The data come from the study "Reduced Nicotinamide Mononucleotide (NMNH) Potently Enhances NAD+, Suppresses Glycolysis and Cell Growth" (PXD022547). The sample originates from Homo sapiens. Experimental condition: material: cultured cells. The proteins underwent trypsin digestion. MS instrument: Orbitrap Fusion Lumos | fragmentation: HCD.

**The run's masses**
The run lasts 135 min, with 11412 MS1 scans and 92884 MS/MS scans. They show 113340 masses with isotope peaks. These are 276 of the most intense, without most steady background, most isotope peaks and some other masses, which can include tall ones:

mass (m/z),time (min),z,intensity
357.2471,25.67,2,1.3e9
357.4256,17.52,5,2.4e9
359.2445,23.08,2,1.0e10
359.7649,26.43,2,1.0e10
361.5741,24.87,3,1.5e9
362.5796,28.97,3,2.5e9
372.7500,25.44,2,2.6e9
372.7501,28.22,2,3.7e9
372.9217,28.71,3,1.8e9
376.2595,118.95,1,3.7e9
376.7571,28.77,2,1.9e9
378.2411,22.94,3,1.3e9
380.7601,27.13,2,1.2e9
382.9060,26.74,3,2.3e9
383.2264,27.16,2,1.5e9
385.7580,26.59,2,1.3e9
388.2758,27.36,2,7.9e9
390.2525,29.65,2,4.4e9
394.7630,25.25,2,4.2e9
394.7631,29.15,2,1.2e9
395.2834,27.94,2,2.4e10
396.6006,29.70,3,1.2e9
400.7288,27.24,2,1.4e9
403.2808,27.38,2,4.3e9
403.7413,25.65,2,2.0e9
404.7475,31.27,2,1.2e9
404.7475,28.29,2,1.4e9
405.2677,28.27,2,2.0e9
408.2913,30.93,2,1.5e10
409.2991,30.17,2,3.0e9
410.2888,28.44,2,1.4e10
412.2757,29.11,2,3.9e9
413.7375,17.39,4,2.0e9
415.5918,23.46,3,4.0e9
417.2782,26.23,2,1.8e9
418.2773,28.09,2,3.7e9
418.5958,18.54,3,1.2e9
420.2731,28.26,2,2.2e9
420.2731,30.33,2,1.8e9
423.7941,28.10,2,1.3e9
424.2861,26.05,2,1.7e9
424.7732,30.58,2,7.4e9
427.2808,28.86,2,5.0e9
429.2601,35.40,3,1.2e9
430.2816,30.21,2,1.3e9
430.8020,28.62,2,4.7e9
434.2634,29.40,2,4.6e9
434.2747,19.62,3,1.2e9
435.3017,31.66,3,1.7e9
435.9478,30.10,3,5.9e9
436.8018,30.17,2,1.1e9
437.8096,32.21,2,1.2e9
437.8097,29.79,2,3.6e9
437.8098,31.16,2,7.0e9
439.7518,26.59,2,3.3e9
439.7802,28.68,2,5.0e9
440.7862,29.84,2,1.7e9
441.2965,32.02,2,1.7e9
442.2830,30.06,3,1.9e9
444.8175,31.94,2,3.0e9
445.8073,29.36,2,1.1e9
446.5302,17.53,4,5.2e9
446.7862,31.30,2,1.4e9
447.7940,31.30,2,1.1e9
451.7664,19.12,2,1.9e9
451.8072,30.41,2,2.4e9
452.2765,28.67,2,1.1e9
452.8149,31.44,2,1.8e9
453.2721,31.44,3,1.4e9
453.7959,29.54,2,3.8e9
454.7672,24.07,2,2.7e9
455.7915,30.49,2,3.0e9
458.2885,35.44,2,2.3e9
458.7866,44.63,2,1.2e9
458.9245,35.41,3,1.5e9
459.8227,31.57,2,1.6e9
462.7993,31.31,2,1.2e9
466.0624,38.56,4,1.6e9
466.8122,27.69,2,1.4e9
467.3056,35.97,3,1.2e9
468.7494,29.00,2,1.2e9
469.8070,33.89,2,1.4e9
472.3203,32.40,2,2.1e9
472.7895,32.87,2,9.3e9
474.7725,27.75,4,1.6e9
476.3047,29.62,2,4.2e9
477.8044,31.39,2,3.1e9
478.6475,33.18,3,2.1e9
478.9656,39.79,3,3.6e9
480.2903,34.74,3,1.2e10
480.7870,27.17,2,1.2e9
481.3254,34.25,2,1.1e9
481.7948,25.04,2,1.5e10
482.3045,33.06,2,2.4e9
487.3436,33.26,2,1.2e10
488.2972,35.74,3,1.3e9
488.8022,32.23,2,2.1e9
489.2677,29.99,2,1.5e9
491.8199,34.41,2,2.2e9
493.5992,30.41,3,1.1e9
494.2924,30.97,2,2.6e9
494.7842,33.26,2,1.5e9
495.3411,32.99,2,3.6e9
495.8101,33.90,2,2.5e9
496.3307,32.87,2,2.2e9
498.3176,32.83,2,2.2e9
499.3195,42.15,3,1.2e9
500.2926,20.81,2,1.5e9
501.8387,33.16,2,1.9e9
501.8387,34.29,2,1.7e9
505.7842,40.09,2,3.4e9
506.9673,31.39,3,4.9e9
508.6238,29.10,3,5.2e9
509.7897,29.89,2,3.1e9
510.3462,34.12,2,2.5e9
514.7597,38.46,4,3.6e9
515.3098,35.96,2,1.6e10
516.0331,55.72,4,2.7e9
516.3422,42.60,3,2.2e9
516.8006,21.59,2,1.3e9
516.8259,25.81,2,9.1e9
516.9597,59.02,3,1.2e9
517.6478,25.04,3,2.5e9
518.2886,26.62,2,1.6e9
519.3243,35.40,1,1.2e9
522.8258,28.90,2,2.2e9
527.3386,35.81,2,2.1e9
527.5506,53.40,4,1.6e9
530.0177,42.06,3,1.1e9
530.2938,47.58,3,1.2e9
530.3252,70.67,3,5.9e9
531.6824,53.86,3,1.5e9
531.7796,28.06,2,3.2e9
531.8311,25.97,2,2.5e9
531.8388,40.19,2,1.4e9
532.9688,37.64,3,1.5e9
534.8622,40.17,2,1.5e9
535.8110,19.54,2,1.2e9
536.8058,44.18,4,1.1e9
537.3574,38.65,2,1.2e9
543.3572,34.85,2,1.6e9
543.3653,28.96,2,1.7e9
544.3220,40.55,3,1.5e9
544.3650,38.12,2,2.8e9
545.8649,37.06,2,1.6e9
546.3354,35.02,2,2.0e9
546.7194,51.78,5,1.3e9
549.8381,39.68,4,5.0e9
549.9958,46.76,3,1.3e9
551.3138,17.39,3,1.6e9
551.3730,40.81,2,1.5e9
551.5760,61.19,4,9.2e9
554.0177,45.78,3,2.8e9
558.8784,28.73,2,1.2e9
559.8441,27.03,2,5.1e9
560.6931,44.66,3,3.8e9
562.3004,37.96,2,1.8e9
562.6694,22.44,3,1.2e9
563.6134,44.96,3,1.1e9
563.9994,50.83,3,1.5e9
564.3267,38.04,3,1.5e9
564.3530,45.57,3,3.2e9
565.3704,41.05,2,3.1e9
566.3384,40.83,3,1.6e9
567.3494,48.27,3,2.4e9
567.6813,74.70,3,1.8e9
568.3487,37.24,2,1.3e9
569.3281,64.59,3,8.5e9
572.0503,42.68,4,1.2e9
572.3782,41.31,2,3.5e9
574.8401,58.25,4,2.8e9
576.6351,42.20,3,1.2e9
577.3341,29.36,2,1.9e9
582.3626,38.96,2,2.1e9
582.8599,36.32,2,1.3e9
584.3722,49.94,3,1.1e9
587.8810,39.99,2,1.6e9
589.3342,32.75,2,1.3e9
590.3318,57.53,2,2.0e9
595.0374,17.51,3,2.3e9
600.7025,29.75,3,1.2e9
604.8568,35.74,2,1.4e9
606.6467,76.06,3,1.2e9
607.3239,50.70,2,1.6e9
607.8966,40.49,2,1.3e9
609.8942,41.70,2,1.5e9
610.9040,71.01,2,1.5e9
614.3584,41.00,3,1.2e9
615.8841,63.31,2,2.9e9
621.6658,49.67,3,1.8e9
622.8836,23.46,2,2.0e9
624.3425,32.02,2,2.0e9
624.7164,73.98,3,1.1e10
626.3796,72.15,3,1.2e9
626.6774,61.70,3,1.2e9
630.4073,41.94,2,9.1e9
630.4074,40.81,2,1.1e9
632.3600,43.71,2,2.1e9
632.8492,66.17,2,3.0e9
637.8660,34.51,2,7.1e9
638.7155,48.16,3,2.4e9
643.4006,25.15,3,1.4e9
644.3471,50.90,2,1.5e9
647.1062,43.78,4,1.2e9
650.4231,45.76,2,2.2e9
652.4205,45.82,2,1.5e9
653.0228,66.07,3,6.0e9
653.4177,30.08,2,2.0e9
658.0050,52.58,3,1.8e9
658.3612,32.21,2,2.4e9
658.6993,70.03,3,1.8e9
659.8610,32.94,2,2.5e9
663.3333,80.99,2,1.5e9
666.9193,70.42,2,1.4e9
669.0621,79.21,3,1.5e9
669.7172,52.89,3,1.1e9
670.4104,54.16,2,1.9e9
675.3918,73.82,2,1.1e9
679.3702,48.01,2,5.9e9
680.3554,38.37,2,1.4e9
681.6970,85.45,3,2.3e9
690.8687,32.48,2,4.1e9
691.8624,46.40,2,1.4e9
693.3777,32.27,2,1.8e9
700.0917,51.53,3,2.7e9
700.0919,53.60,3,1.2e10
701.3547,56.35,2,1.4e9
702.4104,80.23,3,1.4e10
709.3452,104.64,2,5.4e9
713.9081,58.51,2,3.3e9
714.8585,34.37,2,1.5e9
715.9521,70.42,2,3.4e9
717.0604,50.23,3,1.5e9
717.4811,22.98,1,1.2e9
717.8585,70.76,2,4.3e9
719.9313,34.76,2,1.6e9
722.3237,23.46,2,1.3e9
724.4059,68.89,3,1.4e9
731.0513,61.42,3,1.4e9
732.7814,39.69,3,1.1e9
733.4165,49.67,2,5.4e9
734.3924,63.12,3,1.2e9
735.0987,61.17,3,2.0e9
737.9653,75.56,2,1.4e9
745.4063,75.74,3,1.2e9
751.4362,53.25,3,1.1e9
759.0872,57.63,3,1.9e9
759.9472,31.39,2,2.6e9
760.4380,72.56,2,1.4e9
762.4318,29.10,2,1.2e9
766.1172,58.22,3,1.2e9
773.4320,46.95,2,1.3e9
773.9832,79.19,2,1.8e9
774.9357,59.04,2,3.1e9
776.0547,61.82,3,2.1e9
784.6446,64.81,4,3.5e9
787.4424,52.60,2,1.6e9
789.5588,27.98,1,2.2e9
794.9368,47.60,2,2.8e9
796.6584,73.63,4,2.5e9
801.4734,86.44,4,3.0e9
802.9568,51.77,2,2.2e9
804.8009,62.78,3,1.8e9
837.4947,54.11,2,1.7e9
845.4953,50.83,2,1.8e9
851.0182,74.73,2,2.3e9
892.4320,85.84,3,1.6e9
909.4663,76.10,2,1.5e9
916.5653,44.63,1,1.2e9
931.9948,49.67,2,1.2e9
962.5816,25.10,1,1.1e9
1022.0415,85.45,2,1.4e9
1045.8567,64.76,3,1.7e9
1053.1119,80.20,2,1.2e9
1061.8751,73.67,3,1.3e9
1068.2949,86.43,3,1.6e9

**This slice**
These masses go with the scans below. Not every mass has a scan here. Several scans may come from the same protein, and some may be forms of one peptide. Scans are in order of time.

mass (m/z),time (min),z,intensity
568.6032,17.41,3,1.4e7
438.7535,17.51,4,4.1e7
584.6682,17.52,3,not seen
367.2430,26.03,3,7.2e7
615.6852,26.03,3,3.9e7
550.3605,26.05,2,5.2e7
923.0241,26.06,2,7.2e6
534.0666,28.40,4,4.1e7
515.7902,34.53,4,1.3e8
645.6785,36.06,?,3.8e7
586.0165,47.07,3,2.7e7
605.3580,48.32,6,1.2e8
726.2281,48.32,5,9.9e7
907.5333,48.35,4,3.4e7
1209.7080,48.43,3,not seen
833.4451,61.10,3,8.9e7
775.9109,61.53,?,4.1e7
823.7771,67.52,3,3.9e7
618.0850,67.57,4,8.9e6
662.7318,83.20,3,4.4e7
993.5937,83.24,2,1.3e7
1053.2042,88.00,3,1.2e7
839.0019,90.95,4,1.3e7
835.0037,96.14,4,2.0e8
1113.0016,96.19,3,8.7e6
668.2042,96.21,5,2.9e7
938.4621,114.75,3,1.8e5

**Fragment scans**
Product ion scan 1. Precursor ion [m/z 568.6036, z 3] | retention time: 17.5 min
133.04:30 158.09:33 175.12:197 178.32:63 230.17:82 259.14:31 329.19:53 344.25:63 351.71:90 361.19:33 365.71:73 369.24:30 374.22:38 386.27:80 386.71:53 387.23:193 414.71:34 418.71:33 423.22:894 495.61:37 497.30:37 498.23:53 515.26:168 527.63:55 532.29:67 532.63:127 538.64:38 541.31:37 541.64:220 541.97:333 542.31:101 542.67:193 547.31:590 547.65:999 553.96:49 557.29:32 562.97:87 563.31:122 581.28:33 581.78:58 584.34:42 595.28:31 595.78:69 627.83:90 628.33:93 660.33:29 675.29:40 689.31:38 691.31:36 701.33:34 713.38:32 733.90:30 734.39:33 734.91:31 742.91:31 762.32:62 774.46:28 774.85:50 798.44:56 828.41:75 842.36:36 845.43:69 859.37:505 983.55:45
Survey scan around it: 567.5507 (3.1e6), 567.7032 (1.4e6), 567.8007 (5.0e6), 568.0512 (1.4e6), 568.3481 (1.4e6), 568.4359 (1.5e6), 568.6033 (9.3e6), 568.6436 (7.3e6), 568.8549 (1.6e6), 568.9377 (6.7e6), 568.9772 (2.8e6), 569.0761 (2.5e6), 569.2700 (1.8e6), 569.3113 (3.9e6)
Interpretation: (+229.16)-RQSEDPSC(+57.02)PNER
How sure: high
Source protein: Anoctamin-6 (ANO6, Q4KMQ2)
Assigned peaks:
ion	m/z
imm C(cam)	133.04
y1-NH3	158.09
y1	175.12
tag ion	230.17
b4++	365.71
b1	386.27
b5++	423.22
b2-NH3	497.30
y4-NH3	498.23
y4	515.26
b3-NH3	584.34
b8++	595.28
y5	675.29
b4-NH3	713.38
y6	762.32
b5-NH3	828.41
b5	845.43
y7	859.37

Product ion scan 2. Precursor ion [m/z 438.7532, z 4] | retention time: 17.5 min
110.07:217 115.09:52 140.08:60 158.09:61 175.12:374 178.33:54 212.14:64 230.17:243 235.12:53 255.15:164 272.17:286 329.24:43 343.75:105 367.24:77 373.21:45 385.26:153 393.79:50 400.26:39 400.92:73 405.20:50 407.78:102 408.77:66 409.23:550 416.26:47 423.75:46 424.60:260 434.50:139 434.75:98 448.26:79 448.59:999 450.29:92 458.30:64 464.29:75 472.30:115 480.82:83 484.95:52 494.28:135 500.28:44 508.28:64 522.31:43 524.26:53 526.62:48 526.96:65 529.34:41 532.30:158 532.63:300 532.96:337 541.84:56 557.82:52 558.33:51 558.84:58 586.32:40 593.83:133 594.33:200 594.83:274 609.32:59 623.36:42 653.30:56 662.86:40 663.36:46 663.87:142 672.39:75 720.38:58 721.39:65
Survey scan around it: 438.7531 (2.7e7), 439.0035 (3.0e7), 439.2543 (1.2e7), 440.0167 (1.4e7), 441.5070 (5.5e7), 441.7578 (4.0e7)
Interpretation: (+229.16)-VK(+229.16)QEREDHPR
How sure: high
Source protein: Smad nuclear-interacting protein 1 (SNIP1, Q8TAD8)
Assigned peaks:
ion	m/z
imm H	110.07
y1-NH3	158.09
y1	175.12
tag ion	230.17
int(HP)	235.12
y2-NH3	255.15
y2	272.17
b1	329.24
b2++	343.75
b5+++	367.24
y6++	405.20
b3++	407.78
y3	409.23
p-NH3++++	434.50
p-NH3++++ isotope	434.75
b7+++	448.59
b4++	472.30
b8+++	494.28
y4	524.26
b5-NH3++	541.84
y5	653.30
b7-NH3++	663.87
b7++	672.39

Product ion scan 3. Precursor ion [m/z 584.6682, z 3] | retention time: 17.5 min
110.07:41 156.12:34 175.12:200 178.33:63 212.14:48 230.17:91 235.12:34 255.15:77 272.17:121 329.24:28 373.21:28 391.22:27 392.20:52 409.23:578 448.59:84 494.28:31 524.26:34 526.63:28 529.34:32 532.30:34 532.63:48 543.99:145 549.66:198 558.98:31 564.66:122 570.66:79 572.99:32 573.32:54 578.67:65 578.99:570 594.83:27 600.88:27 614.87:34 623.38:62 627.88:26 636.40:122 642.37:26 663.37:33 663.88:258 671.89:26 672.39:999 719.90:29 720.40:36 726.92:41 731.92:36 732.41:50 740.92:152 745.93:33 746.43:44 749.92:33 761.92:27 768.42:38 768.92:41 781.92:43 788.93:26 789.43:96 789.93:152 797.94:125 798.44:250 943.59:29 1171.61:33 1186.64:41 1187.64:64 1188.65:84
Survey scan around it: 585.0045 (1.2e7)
Same neutral mass as scan 2, at another charge and at about the same time. The peaks in common include that scan's b1, b7++, y1, y2, y3 and y4.
Interpretation: (+229.16)-VK(+229.16)QEREDHPR
How sure: high
Source protein: Smad nuclear-interacting protein 1 (SNIP1, Q8TAD8)
Assigned peaks:
ion	m/z
imm H	110.07
y1	175.12
tag ion	230.17
int(HP)	235.12
y2-NH3	255.15
y2	272.17
b1	329.24
y3-H2O	391.22
y3-NH3	392.20
y3	409.23
y4	524.26
p-H2O+++	578.67
p-NH3+++	578.99
b6++	614.87
b7-NH3++	663.88
b7++	672.39
b8-H2O++	731.92
b8-NH3++	732.41
b8++	740.92

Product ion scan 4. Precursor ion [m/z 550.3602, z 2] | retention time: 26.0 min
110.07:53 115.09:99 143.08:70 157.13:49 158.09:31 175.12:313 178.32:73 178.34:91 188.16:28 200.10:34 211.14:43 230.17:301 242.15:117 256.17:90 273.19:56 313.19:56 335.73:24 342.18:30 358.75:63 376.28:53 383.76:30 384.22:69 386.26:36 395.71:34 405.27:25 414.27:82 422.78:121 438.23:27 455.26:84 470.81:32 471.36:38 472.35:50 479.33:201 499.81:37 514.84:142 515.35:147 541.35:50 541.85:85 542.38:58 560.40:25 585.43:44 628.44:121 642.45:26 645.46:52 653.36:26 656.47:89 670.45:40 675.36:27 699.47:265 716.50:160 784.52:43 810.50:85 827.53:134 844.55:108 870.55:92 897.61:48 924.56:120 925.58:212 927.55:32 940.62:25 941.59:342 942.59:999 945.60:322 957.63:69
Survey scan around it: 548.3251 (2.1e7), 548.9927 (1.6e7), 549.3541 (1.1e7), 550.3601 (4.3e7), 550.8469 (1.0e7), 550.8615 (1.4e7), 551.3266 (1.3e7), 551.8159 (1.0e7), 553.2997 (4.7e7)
Interpretation: AALQALK(+229.16)R
How sure: high
Source protein: Charged multivesicular body protein 4b (CHMP4B, Q9H444) (or a close relative)
Assigned peaks:
ion	m/z
a2	115.09
b2	143.08
y1-NH3	158.09
y1	175.12
int(QA)	200.10
tag ion	230.17
int(LQ)	242.15
b3	256.17
int(ALQ)	313.19
y4++	358.75
b4	384.22
y5-NH3++	414.27
y5++	422.78
b5-NH3	438.23
b5	455.26
y6-NH3++	470.81
y6++	479.33
y7++	514.84
y2-NH3	515.35
p-NH3++	541.85
y3-NH3	628.44
y3	645.46
int(QALK(+229.16))	670.45
y4-NH3	699.47
y4	716.50
y5-NH3	827.53
y5	844.55
y6-NH3	940.62
y6	957.63

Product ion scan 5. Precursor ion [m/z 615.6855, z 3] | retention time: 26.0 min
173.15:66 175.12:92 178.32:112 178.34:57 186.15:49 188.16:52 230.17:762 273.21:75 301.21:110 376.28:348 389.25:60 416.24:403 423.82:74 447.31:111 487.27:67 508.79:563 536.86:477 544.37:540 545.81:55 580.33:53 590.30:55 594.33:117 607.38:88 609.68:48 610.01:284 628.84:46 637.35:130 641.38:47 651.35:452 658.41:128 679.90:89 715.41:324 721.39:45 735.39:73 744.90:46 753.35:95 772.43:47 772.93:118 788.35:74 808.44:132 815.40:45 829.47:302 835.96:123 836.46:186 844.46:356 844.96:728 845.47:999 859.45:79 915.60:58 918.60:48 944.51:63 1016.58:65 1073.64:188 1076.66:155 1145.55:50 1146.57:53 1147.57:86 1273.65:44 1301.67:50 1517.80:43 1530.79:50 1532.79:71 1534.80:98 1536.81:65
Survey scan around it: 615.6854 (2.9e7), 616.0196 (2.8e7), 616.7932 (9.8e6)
Interpretation: (+229.16)-ADAGK(+229.16)DGNNPAK(+229.16)
How sure: high
Source protein: High mobility group nucleosome-binding domain-containing protein 4 (HMGN4, O00479)
Assigned peaks:
ion	m/z
tag ion	230.17
a1	273.21
b1	301.21
y1	376.28
b2	416.24
y2	447.31
b3	487.27
b6++	508.79
y3	544.37
b8++	594.33
p-H2O+++	609.68
p-NH3+++	610.01
y4-NH3	641.38
b9++	651.35
y4	658.41
y9++	679.90
y10++	715.41
b11++	735.39
y11++	772.93
y6	829.47
y7	944.51
b6	1016.58

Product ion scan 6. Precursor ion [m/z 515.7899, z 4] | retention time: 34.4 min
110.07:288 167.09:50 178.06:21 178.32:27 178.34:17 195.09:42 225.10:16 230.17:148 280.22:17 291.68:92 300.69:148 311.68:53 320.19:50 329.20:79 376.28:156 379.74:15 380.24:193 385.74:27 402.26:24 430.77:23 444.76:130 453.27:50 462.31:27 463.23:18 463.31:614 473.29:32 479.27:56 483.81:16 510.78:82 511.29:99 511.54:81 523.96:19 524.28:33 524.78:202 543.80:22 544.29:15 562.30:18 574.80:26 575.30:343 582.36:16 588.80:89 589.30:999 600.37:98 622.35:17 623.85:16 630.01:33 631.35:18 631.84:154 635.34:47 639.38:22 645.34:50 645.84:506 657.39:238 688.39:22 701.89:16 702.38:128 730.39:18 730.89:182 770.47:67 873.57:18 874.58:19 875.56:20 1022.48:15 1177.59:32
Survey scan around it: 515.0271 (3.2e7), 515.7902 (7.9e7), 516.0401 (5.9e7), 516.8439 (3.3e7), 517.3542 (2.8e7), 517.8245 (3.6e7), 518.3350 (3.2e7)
Interpretation: (+229.16)-K(+229.16)GDEC(+57.02)ELLGHSK(+229.16)
How sure: high
Source protein: Elongation factor Tu, mitochondrial (TUFM, P49411)
Assigned peaks:
ion	m/z
imm H	110.07
int(GH-CO)	167.09
int(GH)	195.09
int(HS)	225.10
tag ion	230.17
y3-H2O++	291.68
y3++	300.69
y4-H2O++	320.19
y4++	329.20
y1	376.28
b3++	380.24
y5++	385.74
b4++	444.76
y2	463.31
p-H2O++++	511.29
p-NH3++++	511.54
b5++	524.78
b11+++	562.30
y3-H2O	582.36
b6++	589.30
y3	600.37
y4-H2O	639.38
b7++	645.84
y4	657.39
b8++	702.38
b9++	730.89
y5	770.47
b6	1177.59

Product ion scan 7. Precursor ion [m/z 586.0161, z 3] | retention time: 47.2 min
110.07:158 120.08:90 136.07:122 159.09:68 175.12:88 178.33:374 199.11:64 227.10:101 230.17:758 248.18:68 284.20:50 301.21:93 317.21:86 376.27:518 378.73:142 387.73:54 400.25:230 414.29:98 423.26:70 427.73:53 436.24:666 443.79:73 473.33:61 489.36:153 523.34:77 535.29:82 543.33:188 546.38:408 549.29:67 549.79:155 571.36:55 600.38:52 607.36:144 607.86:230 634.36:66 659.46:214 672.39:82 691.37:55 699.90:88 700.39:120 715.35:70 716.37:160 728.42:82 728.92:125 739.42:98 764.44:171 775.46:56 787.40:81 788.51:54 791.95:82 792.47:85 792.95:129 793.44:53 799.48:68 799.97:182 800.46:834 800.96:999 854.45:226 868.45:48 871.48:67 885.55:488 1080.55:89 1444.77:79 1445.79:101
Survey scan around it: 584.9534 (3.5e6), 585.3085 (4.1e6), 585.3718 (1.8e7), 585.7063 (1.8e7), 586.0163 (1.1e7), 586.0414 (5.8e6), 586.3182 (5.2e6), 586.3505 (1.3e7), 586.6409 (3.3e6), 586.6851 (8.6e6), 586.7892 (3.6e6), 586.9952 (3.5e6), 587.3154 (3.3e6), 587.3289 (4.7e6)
Interpretation: (+229.16)-ALEGRDPELGLK(+229.16)
How sure: high
Source protein: Elongation factor Tu, mitochondrial (TUFM, P49411)
Assigned peaks:
ion	m/z
tag ion	230.17
int(LGL)	284.20
b1	301.21
y1	376.27
b5++	378.73
b2	414.29
b6-NH3++	427.73
b6++	436.24
y2	489.36
b3	543.33
y3	546.38
b8++	549.29
y9++	607.36
y4	659.46
y11++	728.42
y11++ isotope	728.92
b5-NH3	739.42
y5	788.51
b6-NH3	854.45
b6	871.48
y6	885.55
b8-NH3	1080.55

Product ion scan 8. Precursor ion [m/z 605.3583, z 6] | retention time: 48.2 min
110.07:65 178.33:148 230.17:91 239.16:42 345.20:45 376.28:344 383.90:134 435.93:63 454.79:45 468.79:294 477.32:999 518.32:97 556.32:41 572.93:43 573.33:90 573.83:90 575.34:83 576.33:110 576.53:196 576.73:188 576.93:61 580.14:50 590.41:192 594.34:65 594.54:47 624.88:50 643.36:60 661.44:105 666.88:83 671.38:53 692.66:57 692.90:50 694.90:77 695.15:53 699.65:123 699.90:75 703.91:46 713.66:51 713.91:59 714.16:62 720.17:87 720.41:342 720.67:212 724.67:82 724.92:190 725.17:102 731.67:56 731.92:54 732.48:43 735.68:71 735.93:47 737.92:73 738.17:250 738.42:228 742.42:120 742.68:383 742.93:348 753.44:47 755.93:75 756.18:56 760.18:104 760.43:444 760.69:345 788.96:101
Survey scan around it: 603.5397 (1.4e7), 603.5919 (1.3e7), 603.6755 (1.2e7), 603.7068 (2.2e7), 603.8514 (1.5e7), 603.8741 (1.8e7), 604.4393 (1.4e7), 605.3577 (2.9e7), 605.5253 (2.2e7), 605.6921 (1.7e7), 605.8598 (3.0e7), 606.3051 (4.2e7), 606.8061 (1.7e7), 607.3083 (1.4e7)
Interpretation: (+229.16)-DK(+229.16)PHVNVGTIGHVDHGK(+229.16)TTLTAAITK(+229.16)
How sure: high
Source protein: Elongation factor Tu, mitochondrial (TUFM, P49411)
Assigned peaks:
ion	m/z
imm H	110.07
tag ion	230.17
y2++	239.16
b1	345.20
y1	376.28
b6+++	383.90
b8+++	435.93
b4++	468.79
y2	477.32
b5++	518.32
b6++	575.34
y3	590.41
b7++	624.88
b14+++	643.36
y4	661.44
b9-H2O++	694.90
b9++	703.91
y5	732.48
b11++	788.96

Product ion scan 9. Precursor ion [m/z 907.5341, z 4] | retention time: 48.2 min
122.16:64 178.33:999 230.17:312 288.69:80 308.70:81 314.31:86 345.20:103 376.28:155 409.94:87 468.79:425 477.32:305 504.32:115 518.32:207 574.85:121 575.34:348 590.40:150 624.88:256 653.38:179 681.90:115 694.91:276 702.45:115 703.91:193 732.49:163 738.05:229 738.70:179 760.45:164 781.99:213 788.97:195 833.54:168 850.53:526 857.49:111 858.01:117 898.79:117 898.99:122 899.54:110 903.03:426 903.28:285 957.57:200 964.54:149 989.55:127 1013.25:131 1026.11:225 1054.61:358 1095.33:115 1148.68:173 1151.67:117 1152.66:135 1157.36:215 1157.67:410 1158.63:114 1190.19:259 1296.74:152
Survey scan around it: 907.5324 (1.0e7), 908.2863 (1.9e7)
Same neutral mass as scan 8, in a different charge state and at about the same time. Shared peaks include that scan's b6++, b7++, b9++, b11++, y1, y2, y3 and y5.
Interpretation: (+229.16)-DK(+229.16)PHVNVGTIGHVDHGK(+229.16)TTLTAAITK(+229.16)
How sure: high
Source protein: Elongation factor Tu, mitochondrial (TUFM, P49411)
Assigned peaks:
ion	m/z
tag ion	230.17
b1	345.20
y1	376.28
b4++	468.79
y2	477.32
b5++	518.32
b6++	575.34
y3	590.40
b7++	624.88
b8++	653.38
b9-H2O++	694.91
b2	702.45
b9++	703.91
y5	732.49
b10++	760.45
y11++	781.99
b11++	788.97
y6	833.54
y12++	850.53
b12++	857.49
y13-NH3++	899.54
p-H2O++++	903.03
p-NH3++++	903.28
y14++	957.57
b14++	964.54
b22+++	989.55
b23+++	1013.25
y15++	1026.11
y16++	1054.61
y18-H2O++	1152.66
y19++	1190.19
y21++	1296.74

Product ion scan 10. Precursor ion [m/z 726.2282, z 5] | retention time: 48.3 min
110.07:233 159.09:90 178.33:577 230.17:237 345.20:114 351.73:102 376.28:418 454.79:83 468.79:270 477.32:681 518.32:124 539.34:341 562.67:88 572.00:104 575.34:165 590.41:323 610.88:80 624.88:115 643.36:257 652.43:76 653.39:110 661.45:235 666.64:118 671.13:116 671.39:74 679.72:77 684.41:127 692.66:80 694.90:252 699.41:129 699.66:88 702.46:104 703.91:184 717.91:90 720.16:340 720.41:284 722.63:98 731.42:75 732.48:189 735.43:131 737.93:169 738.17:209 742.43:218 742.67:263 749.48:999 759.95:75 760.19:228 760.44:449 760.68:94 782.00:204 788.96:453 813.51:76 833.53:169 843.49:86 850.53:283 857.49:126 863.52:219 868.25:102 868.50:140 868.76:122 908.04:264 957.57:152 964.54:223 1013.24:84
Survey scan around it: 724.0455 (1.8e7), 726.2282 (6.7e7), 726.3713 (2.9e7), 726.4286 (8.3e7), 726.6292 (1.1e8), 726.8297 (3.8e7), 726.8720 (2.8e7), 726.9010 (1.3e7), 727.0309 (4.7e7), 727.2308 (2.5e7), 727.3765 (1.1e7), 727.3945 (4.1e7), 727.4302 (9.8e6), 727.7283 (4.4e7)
Same neutral mass as scan 8, at another charge and at about the same time. The peaks in common include that scan's b9++, b11++, b14+++, y1, y2, y3, y4 and y5.
Interpretation: (+229.16)-DK(+229.16)PHVNVGTIGHVDHGK(+229.16)TTLTAAITK(+229.16)
How sure: high
Source protein: Elongation factor Tu, mitochondrial (TUFM, P49411)
Assigned peaks:
ion	m/z
imm H	110.07
tag ion	230.17
b1	345.20
b2++	351.73
y1	376.28
b4++	468.79
y2	477.32
b5++	518.32
b12+++	572.00
b6++	575.34
y3	590.41
b7++	624.88
b14+++	643.36
b8++	653.39
y4	661.45
y15+++	684.41
b9-H2O++	694.90
b2	702.46
b9++	703.91
p-H2O^5	722.63
y5	732.48
y11++	782.00
b11++	788.96
y6	833.53
y12++	850.53
b12++	857.49
y13++	908.04
y14++	957.57
b14++	964.54
b23+++	1013.24

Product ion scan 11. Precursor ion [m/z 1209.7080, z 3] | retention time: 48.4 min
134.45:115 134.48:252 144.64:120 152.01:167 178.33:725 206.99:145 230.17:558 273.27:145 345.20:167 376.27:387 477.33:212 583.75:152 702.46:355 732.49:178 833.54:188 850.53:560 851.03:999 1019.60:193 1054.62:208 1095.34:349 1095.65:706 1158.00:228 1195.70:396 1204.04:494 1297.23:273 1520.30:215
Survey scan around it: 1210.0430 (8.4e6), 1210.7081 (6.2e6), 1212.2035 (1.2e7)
The same neutral mass as scan 10, at another charge and at about the same time. Recurring here: that scan's b1, b2, y1, y2, y5, y6 and y12++.
Interpretation: (+229.16)-DK(+229.16)PHVNVGTIGHVDHGK(+229.16)TTLTAAITK(+229.16)
How sure: fairly high
Source protein: Elongation factor Tu, mitochondrial (TUFM, P49411)
Assigned peaks:
ion	m/z
tag ion	230.17
b1	345.20
y1	376.27
y2	477.33
b2	702.46
y5	732.49
y6	833.54
y12++	850.53
y12++ isotope	851.03
y16++	1054.62
p-NH3+++	1204.04

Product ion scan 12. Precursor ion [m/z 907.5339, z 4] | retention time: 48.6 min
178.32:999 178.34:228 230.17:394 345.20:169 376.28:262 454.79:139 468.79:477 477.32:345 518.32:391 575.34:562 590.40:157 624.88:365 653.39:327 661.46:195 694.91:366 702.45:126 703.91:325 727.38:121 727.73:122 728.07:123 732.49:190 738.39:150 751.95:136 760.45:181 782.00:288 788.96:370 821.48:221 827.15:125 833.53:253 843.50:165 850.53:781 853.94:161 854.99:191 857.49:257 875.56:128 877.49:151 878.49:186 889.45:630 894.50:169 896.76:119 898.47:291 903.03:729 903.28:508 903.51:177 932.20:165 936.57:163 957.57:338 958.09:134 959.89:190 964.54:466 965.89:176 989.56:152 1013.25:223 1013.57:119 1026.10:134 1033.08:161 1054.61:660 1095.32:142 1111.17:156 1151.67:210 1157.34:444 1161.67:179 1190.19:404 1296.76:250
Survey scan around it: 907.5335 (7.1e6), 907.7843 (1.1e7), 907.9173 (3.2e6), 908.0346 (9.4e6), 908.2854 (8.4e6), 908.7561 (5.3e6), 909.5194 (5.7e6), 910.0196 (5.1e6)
Same neutral mass as scan 8, in a different charge state and at about the same time. Recurring here: that scan's b7++, b9++, b11++, y1, y2, y3, y4 and y5.
Interpretation: (+229.16)-DK(+229.16)PHVNVGTIGHVDHGK(+229.16)TTLTAAITK(+229.16)
How sure: high
Source protein: Elongation factor Tu, mitochondrial (TUFM, P49411)
Assigned peaks:
ion	m/z
tag ion	230.17
b1	345.20
y1	376.28
b4++	468.79
y2	477.32
b5++	518.32
b6++	575.34
y3	590.40
b7++	624.88
b8++	653.39
y4	661.46
b9-H2O++	694.91
b2	702.45
b9++	703.91
y5	732.49
b10-NH3++	751.95
b10++	760.45
y11++	782.00
b11++	788.96
y25++++	821.48
b17+++	827.15
y6	833.53
y12++	850.53
b12++	857.49
b19+++	894.50
p-H2O++++	903.03
p-NH3++++	903.28
b20+++	932.20
b4	936.57
y14++	957.57
b14++	964.54
b21+++	965.89
b22+++	989.56
b23+++	1013.25
y15++	1026.10
b15++	1033.08
y16++	1054.61
y17++	1111.17
y18++	1161.67
y19++	1190.19
y21++	1296.76

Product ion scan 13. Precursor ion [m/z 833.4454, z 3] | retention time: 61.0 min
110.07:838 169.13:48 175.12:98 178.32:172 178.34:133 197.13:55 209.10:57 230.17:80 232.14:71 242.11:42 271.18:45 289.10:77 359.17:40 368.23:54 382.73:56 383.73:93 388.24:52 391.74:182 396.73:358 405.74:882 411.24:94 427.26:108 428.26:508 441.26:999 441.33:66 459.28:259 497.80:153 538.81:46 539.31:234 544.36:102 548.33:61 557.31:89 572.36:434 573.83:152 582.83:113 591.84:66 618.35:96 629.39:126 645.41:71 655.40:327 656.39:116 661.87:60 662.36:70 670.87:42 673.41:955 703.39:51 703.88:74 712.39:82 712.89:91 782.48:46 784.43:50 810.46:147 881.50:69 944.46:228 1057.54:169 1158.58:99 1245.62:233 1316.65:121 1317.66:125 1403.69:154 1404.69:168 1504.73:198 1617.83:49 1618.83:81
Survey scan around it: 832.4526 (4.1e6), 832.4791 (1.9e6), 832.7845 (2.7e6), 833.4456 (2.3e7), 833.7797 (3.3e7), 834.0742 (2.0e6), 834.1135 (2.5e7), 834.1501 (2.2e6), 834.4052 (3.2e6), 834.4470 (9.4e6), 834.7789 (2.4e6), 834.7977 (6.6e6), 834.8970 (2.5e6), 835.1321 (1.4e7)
Interpretation: (+229.16)-GTAITHALTSASTLC(+57.02)QVEPVGR
How sure: high
Source protein: DnaJ homolog subfamily C member 2 (DNAJC2, Q99543)
Assigned peaks:
ion	m/z
imm H	110.07
int(PV-CO)	169.13
y1	175.12
int(PV)	197.13
int(HA)	209.10
tag ion	230.17
y2	232.14
int(C(+57.02)Q)	289.10
b2	388.24
b6-H2O++	396.73
b6++	405.74
y4-NH3	411.24
y4	428.26
b7++	441.26
b3	459.28
b8++	497.80
b9-H2O++	539.31
a4	544.36
b9++	548.33
y5	557.31
b4	572.36
b10-H2O++	582.83
b10++	591.84
b11-H2O++	618.35
a5	645.41
b5-H2O	655.40
b12-H2O++	661.87
b12-H2O++ isotope	662.36
b12++	670.87
b5	673.41
b13-H2O++	712.39
b13-H2O++ isotope	712.89
y7	784.43
b6	810.46
b7	881.50
y8	944.46
y9	1057.54
y10	1158.58
y11	1245.62
y12	1316.65
y12 isotope	1317.66
y13	1403.69
y13 isotope	1404.69
y14	1504.73
y15	1617.83
y15 isotope	1618.83

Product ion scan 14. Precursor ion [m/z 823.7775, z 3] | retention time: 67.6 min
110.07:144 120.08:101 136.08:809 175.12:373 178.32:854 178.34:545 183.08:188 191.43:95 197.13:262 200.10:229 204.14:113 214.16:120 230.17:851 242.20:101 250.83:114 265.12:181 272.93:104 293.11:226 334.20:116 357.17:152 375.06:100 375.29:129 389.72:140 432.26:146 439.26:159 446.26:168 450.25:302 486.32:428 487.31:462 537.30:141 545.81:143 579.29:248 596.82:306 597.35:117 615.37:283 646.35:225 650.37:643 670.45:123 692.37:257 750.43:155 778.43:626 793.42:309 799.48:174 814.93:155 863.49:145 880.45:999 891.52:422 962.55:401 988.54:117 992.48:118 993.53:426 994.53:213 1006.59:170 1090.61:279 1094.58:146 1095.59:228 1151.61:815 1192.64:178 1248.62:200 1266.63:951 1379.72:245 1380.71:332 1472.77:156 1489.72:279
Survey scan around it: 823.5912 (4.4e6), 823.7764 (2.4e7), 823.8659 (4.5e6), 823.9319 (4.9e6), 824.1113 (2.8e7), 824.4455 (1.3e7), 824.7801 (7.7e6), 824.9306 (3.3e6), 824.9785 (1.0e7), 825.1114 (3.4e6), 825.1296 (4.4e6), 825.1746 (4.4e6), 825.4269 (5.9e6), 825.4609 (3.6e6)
Interpretation: YEK(+229.16)QLAQIDGTLSTIEFQR
How sure: high
Source protein: Charged multivesicular body protein 4b (CHMP4B, Q9H444)
Assigned peaks:
ion	m/z
imm F	120.08
imm Y	136.08
y1	175.12
int(AQ)	200.10
tag ion	230.17
a2	265.12
b2	293.11
b4++	389.72
b5++	446.26
y3	450.25
int(K(+229.16)Q)	486.32
int(EK(+229.16))	487.31
b7-NH3++	537.30
b7++	545.81
y4	579.29
int(EK(+229.16)Q-H2O)	597.35
int(EK(+229.16)Q)	615.37
b3	650.37
y5	692.37
a4	750.43
b4	778.43
y6	793.42
y7	880.45
b5	891.52
b6	962.55
y8	993.53
b7	1090.61
y9	1094.58
y10	1151.61
y11-H2O	1248.62
y11	1266.63
y12	1379.72

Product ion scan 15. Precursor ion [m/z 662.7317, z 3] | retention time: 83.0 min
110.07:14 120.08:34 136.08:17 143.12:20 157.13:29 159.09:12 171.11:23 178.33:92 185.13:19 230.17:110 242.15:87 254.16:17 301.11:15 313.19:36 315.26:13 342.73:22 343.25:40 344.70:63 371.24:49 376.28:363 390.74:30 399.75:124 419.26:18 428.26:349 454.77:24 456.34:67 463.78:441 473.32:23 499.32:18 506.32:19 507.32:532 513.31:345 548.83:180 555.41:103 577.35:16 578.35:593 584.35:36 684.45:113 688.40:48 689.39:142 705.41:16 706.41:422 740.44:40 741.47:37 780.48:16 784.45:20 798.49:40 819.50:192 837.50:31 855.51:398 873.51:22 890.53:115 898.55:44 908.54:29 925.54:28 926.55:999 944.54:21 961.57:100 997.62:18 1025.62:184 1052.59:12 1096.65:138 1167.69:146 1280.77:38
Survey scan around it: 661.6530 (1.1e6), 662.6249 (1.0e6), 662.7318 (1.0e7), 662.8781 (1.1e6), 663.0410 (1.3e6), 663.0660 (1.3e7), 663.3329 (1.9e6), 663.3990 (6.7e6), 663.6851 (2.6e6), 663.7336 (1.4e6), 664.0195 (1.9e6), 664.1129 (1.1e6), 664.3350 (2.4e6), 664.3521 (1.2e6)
Interpretation: (+229.16)-IIVEGGGAVAALQAMK(+229.16)
How sure: high
Source protein: Armadillo repeat-containing protein 6 (ARMC6, Q6NXE6)
Assigned peaks:
ion	m/z
int(AV-CO)	143.12
int(AL-CO)	157.13
int(AV)	171.11
int(AL)	185.13
tag ion	230.17
int(LQ)	242.15
y2++	254.16
int(EGGG)	301.11
int(ALQ)	313.19
a1	315.26
b1	343.25
y1	376.28
b2	456.34
y2	507.32
b3	555.41
y3	578.35
b4	684.45
y4-H2O	688.40
y4-NH3	689.39
y4	706.41
b5	741.47
b6-H2O	780.48
b6	798.49
y5	819.50
b7-H2O	837.50
b7	855.51
y6-NH3	873.51
y6	890.53
a8	898.55
b8-H2O	908.54
b8	926.55
y7-NH3	944.54
y7	961.57
a9	997.62
b9	1025.62
b10	1096.65
b11	1167.69
b12	1280.77

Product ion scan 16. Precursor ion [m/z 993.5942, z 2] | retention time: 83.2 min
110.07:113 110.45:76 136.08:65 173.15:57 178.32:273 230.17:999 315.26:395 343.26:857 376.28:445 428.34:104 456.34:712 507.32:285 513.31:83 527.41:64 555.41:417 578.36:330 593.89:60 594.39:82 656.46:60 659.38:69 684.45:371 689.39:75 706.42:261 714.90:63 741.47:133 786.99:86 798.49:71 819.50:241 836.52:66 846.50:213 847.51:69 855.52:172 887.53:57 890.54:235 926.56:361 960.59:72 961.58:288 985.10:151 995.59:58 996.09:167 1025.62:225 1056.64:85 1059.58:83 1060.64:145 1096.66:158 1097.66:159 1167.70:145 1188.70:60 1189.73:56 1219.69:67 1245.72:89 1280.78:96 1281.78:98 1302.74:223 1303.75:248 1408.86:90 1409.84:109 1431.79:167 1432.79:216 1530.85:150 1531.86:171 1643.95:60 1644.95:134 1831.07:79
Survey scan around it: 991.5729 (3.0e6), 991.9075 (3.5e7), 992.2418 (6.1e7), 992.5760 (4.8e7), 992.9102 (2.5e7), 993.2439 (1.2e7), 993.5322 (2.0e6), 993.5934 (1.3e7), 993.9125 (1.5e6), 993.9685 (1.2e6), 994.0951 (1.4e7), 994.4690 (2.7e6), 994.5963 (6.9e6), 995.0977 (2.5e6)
Same neutral mass as scan 15, in a different charge state and at about the same time. The peaks in common include that scan's b12, y1, y2, y3, y4, y5, y6 and y7.
Interpretation: (+229.16)-IIVEGGGAVAALQAMK(+229.16)
How sure: high
Source protein: Armadillo repeat-containing protein 6 (ARMC6, Q6NXE6)
Assigned peaks:
ion	m/z
tag ion	230.17
a1	315.26
b1	343.26
y1	376.28
a2	428.34
b2	456.34
y2	507.32
a3	527.41
b3	555.41
y3	578.36
a4	656.46
b4	684.45
y4-NH3	689.39
y4	706.42
b5	741.47
b6	798.49
y5	819.50
b7	855.52
y6	890.54
b8	926.56
y7	961.58
p-NH3++	985.10
b9	1025.62
y8	1060.64
b10	1096.66
b10 isotope	1097.66
b11	1167.70
y10	1188.70
y11	1245.72
b12	1280.78
b12 isotope	1281.78
y12	1302.74
y12 isotope	1303.75
b13	1408.86
y13	1431.79
y13 isotope	1432.79
y14	1530.85
y14 isotope	1531.86
y15	1643.95

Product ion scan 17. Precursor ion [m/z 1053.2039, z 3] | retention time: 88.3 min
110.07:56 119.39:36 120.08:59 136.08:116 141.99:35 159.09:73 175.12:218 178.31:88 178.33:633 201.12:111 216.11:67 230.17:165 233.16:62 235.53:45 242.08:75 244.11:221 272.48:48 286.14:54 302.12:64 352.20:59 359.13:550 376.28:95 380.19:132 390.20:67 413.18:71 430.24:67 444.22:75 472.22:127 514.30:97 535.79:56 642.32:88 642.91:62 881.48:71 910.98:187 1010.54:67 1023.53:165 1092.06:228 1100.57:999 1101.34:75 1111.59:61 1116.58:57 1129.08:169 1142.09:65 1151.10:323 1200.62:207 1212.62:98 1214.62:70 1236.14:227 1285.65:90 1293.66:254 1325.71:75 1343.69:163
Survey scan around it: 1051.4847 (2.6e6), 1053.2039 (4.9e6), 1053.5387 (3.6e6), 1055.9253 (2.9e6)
Interpretation: none found

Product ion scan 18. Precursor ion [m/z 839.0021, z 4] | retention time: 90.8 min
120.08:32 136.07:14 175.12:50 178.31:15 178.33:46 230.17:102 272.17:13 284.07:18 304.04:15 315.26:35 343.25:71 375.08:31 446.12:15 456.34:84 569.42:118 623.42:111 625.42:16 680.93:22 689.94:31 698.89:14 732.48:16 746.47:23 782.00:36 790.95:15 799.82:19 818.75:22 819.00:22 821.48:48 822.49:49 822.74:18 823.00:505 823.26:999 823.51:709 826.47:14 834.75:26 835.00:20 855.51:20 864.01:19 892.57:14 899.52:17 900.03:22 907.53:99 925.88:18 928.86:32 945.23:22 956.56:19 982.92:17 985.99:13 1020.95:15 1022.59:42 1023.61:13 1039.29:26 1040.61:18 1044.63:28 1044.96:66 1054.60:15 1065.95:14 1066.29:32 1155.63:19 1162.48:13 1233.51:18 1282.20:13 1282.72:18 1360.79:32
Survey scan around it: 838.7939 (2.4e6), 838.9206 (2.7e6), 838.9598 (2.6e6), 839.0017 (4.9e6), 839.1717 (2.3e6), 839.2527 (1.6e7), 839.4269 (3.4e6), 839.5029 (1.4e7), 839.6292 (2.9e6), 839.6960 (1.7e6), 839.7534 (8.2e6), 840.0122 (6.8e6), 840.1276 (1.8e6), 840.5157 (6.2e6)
Interpretation: (+229.16)-IILPPEK(+229.16)ELAM(+15.99)PGEDLK(+229.16)FNLILR
How sure: high
Source protein: Elongation factor Tu, mitochondrial (TUFM, P49411)
Assigned peaks:
ion	m/z
imm F	120.08
y1	175.12
tag ion	230.17
a1	315.26
b1	343.25
b2	456.34
b3	569.42
y8++	623.42
b7++	625.42
y9++	680.93
b8++	689.94
b9++	746.47
b10++	782.00
y12++	822.49
p-CH4SO++++	823.00
p-CH4SO++++ isotope	823.26
p-CH4SO++++ 2nd isotope	823.51
p-NH3++++	834.75
p-NH3++++ isotope	835.00
b11++	855.51
b6	892.57
y20+++	928.86
b21+++	1022.59
b15++	1054.60

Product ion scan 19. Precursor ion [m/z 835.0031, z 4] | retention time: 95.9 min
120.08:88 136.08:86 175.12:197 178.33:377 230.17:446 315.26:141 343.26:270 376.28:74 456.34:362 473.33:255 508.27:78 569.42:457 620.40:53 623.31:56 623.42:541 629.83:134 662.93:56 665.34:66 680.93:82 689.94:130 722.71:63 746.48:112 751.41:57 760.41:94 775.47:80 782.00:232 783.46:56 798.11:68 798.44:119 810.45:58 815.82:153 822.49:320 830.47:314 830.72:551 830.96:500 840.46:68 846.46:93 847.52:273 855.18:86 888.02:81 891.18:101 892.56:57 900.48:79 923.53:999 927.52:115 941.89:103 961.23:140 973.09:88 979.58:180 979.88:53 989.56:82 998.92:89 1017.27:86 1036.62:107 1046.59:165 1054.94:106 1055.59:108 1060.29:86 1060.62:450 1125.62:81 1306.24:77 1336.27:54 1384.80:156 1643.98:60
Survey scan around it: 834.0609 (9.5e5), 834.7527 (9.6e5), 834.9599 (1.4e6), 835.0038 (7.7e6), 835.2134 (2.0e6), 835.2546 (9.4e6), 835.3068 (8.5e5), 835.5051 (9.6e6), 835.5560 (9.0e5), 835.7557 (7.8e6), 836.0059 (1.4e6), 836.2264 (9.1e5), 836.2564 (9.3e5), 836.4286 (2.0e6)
Relative to scan 18, this peptide measures about 16.00 Da lighter. Recurring here: scan 18's b6, b8++, b9++, b10++, y1, y8++, y9++ and y12++. Moved by the same mass, divided by the ion's charge: scan 18's b11++ to 847.52, b15++ to 1046.59, b21+++ to 1017.27.
Interpretation: (+229.16)-IILPPEK(+229.16)ELAMPGEDLK(+229.16)FNLILR
How sure: high
Source protein: Elongation factor Tu, mitochondrial (TUFM, P49411)
Assigned peaks:
ion	m/z
imm F	120.08
y1	175.12
tag ion	230.17
a1	315.26
b1	343.26
b2	456.34
b3	569.42
y8++	623.42
y9++	680.93
b8++	689.94
b9++	746.48
b10++	782.00
int(PPEK(+229.16)E)	810.45
y17+++	815.82
y12++	822.49
b11++	847.52
y13++	888.02
y19+++	891.18
b6	892.56
y14++	923.53
b19+++	941.89
y21+++	961.23
b20+++	979.58
y22+++	998.92
b21+++	1017.27
b15++	1046.59
y19++	1336.27
y20++	1384.80
y12	1643.98

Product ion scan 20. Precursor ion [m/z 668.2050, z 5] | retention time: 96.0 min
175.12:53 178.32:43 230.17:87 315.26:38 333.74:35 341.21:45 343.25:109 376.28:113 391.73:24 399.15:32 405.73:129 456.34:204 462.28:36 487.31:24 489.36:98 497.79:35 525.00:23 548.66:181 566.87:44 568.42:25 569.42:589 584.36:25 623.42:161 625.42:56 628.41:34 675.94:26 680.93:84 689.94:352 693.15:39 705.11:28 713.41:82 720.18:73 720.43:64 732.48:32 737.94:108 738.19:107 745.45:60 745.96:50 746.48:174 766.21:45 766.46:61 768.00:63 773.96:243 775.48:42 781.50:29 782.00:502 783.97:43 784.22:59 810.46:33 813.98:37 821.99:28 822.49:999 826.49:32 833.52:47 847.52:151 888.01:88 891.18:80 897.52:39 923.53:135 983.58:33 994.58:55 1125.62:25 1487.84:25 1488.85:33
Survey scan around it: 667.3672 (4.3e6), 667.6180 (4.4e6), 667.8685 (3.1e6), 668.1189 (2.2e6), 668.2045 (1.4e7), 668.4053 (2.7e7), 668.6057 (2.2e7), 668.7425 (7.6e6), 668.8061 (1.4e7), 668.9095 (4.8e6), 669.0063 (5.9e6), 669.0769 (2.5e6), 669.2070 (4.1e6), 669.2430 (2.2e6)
The same neutral mass as scan 19, in a different charge state and at about the same time. The peaks in common include scan 19's b11++, y1, y8++, y9++, y12++, y13++, y14++ and y19+++.
Interpretation: (+229.16)-IILPPEK(+229.16)ELAMPGEDLK(+229.16)FNLILR
How sure: high
Source protein: Elongation factor Tu, mitochondrial (TUFM, P49411)
Assigned peaks:
ion	m/z
y1	175.12
tag ion	230.17
a1	315.26
b1	343.25
int(PGED)	399.15
b2	456.34
int(EK(+229.16))	487.31
y12+++	548.66
y7++	566.87
b3	569.42
int(PEK(+229.16))	584.36
y8++	623.42
b7++	625.42
y5	628.41
y9++	680.93
b8++	689.94
int(PEK(+229.16)E)	713.41
y10++	745.45
b9++	746.48
y11++	773.96
y6	775.48
b10++	782.00
int(PPEK(+229.16)E)	810.46
y12-NH3++	813.98
y12++	822.49
int(PEK(+229.16)EL)	826.49
b11++	847.52
y13++	888.01
y19+++	891.18
int(PEK(+229.16)ELA)	897.52
y14++	923.53

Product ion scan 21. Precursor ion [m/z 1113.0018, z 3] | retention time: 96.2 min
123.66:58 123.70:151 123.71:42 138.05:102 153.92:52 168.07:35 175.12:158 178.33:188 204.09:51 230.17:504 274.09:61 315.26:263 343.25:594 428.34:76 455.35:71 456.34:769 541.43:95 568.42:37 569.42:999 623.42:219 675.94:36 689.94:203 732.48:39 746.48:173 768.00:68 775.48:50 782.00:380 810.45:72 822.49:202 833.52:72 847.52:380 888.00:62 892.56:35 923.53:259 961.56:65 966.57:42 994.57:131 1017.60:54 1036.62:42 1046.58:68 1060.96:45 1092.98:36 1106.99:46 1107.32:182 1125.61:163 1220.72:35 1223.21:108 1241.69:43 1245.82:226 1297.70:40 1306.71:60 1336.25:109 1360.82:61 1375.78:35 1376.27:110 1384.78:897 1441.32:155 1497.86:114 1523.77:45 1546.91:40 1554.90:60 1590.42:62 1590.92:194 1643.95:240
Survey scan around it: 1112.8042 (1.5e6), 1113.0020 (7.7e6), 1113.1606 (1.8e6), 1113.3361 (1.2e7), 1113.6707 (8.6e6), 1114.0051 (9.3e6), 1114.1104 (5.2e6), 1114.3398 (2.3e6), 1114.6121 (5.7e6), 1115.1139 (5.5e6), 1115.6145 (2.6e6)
The same neutral mass as scan 19, at another charge and at about the same time. Recurring here: scan 19's y1, y8++, y12, y12++, y13++, y14++, y19++ and y20++.
Interpretation: (+229.16)-IILPPEK(+229.16)ELAMPGEDLK(+229.16)FNLILR
How sure: high
Source protein: Elongation factor Tu, mitochondrial (TUFM, P49411)
Assigned peaks:
ion	m/z
y1	175.12
tag ion	230.17
a1	315.26
b1	343.25
a2	428.34
b2	456.34
a3	541.43
b3	569.42
y8++	623.42
b8++	689.94
b9++	746.48
y6	775.48
b10++	782.00
int(PPEK(+229.16)E)	810.45
y12++	822.49
b11++	847.52
y13++	888.00
b6	892.56
y14++	923.53
b15++	1046.58
p-H2O+++	1106.99
p-NH3+++	1107.32
y17++	1223.21
y8	1245.82
y19++	1336.25
y9	1360.82
y20-H2O++	1375.78
y20-NH3++	1376.27
y20++	1384.78
y21++	1441.32
y22++	1497.86
y11	1546.91
y12	1643.95

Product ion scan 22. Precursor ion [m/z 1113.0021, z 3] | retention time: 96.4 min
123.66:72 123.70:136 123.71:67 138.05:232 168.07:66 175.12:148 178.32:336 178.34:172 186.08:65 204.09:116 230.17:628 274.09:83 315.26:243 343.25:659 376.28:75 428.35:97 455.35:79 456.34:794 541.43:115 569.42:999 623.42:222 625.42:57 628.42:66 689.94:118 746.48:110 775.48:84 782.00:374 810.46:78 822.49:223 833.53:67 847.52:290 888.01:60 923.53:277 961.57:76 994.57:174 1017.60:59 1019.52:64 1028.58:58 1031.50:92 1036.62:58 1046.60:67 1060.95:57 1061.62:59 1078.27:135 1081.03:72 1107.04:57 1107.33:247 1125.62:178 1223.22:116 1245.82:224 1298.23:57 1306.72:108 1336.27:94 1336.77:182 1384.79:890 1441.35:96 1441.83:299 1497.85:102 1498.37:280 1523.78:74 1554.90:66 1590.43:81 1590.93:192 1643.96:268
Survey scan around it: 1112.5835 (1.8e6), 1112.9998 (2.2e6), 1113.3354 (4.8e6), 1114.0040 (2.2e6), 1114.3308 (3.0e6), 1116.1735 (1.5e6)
Same precursor as scan 21 and at about the same time. The peaks in common include that scan's y8++, y12, y12++, y13++, y14++, y17++, y19++ and y20++.
Interpretation: (+229.16)-IILPPEK(+229.16)ELAMPGEDLK(+229.16)FNLILR
How sure: high
Source protein: Elongation factor Tu, mitochondrial (TUFM, P49411)
Assigned peaks:
ion	m/z
y1	175.12
tag ion	230.17
a1	315.26
b1	343.25
a2	428.35
b2	456.34
a3	541.43
b3	569.42
y8++	623.42
b7++	625.42
y5	628.42
b8++	689.94
b9++	746.48
y6	775.48
b10++	782.00
int(PPEK(+229.16)E)	810.46
y12++	822.49
b11++	847.52
y13++	888.01
y14++	923.53
b15++	1046.60
p-NH3+++	1107.33
y17++	1223.22
y8	1245.82
y19++	1336.27
y19++ isotope	1336.77
y20++	1384.79
y12	1643.96

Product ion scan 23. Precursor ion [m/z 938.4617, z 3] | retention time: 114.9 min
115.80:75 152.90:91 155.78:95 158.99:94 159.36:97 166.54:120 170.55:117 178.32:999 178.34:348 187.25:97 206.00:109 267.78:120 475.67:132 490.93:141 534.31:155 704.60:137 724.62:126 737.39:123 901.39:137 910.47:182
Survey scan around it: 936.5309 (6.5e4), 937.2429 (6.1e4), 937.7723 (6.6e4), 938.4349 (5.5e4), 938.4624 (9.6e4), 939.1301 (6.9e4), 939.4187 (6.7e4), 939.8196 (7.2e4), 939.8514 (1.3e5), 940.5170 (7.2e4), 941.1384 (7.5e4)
Interpretation: no peptide assigned

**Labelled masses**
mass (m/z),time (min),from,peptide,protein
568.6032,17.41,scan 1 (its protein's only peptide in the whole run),(+229.16)-RQSEDPSC(+57.02)PNER,ANO6 (rests on one peptide)
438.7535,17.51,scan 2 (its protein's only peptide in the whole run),(+229.16)-VK(+229.16)QEREDHPR,SNIP1 (rests on one peptide)
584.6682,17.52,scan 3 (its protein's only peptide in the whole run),(+229.16)-VK(+229.16)QEREDHPR,SNIP1 (rests on one peptide)
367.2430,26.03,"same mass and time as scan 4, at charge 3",AALQALK(+229.16)R,CHMP4B (or a close relative)
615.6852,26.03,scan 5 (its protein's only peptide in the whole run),(+229.16)-ADAGK(+229.16)DGNNPAK(+229.16),HMGN4 (rests on one peptide)
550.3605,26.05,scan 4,AALQALK(+229.16)R,CHMP4B (or a close relative)
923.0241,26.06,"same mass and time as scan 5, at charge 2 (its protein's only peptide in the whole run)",(+229.16)-ADAGK(+229.16)DGNNPAK(+229.16),HMGN4 (rests on one peptide)
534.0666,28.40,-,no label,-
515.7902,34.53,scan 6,(+229.16)-K(+229.16)GDEC(+57.02)ELLGHSK(+229.16),TUFM
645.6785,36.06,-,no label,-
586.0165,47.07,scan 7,(+229.16)-ALEGRDPELGLK(+229.16),TUFM
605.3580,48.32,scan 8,(+229.16)-DK(+229.16)PHVNVGTIGHVDHGK(+229.16)TTLTAAITK(+229.16),TUFM
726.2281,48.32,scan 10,(+229.16)-DK(+229.16)PHVNVGTIGHVDHGK(+229.16)TTLTAAITK(+229.16),TUFM
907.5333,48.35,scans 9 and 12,(+229.16)-DK(+229.16)PHVNVGTIGHVDHGK(+229.16)TTLTAAITK(+229.16),TUFM
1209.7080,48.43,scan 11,(+229.16)-DK(+229.16)PHVNVGTIGHVDHGK(+229.16)TTLTAAITK(+229.16),TUFM
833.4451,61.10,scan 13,(+229.16)-GTAITHALTSASTLC(+57.02)QVEPVGR,DNAJC2
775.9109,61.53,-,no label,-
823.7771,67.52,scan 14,YEK(+229.16)QLAQIDGTLSTIEFQR,CHMP4B
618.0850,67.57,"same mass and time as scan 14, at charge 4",YEK(+229.16)QLAQIDGTLSTIEFQR,CHMP4B
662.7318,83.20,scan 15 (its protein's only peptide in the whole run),(+229.16)-IIVEGGGAVAALQAMK(+229.16),ARMC6 (rests on one peptide)
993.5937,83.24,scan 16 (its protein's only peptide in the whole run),(+229.16)-IIVEGGGAVAALQAMK(+229.16),ARMC6 (rests on one peptide)
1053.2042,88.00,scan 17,no label,-
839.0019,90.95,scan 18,(+229.16)-IILPPEK(+229.16)ELAM(+15.99)PGEDLK(+229.16)FNLILR,TUFM
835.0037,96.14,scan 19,(+229.16)-IILPPEK(+229.16)ELAMPGEDLK(+229.16)FNLILR,TUFM
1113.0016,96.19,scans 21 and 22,(+229.16)-IILPPEK(+229.16)ELAMPGEDLK(+229.16)FNLILR,TUFM
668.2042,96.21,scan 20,(+229.16)-IILPPEK(+229.16)ELAMPGEDLK(+229.16)FNLILR,TUFM
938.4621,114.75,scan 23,no label,-

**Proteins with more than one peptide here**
- Scans 4 and 14: 2 peptides of Charged multivesicular body protein 4b (CHMP4B, Q9H444). These scans cover residues 64-71 and 75-93 of its 224 residues. 1 of the peptides could also come from a close relative.
- Scans 6, 7, 8, 9, 10, 11, 12, 18, 19, 20, 21 and 22: 4 peptides of Elongation factor Tu, mitochondrial (TUFM, P49411). These scans cover residues 57-82, 226-237, 289-300 and 392-414 of its 455 residues.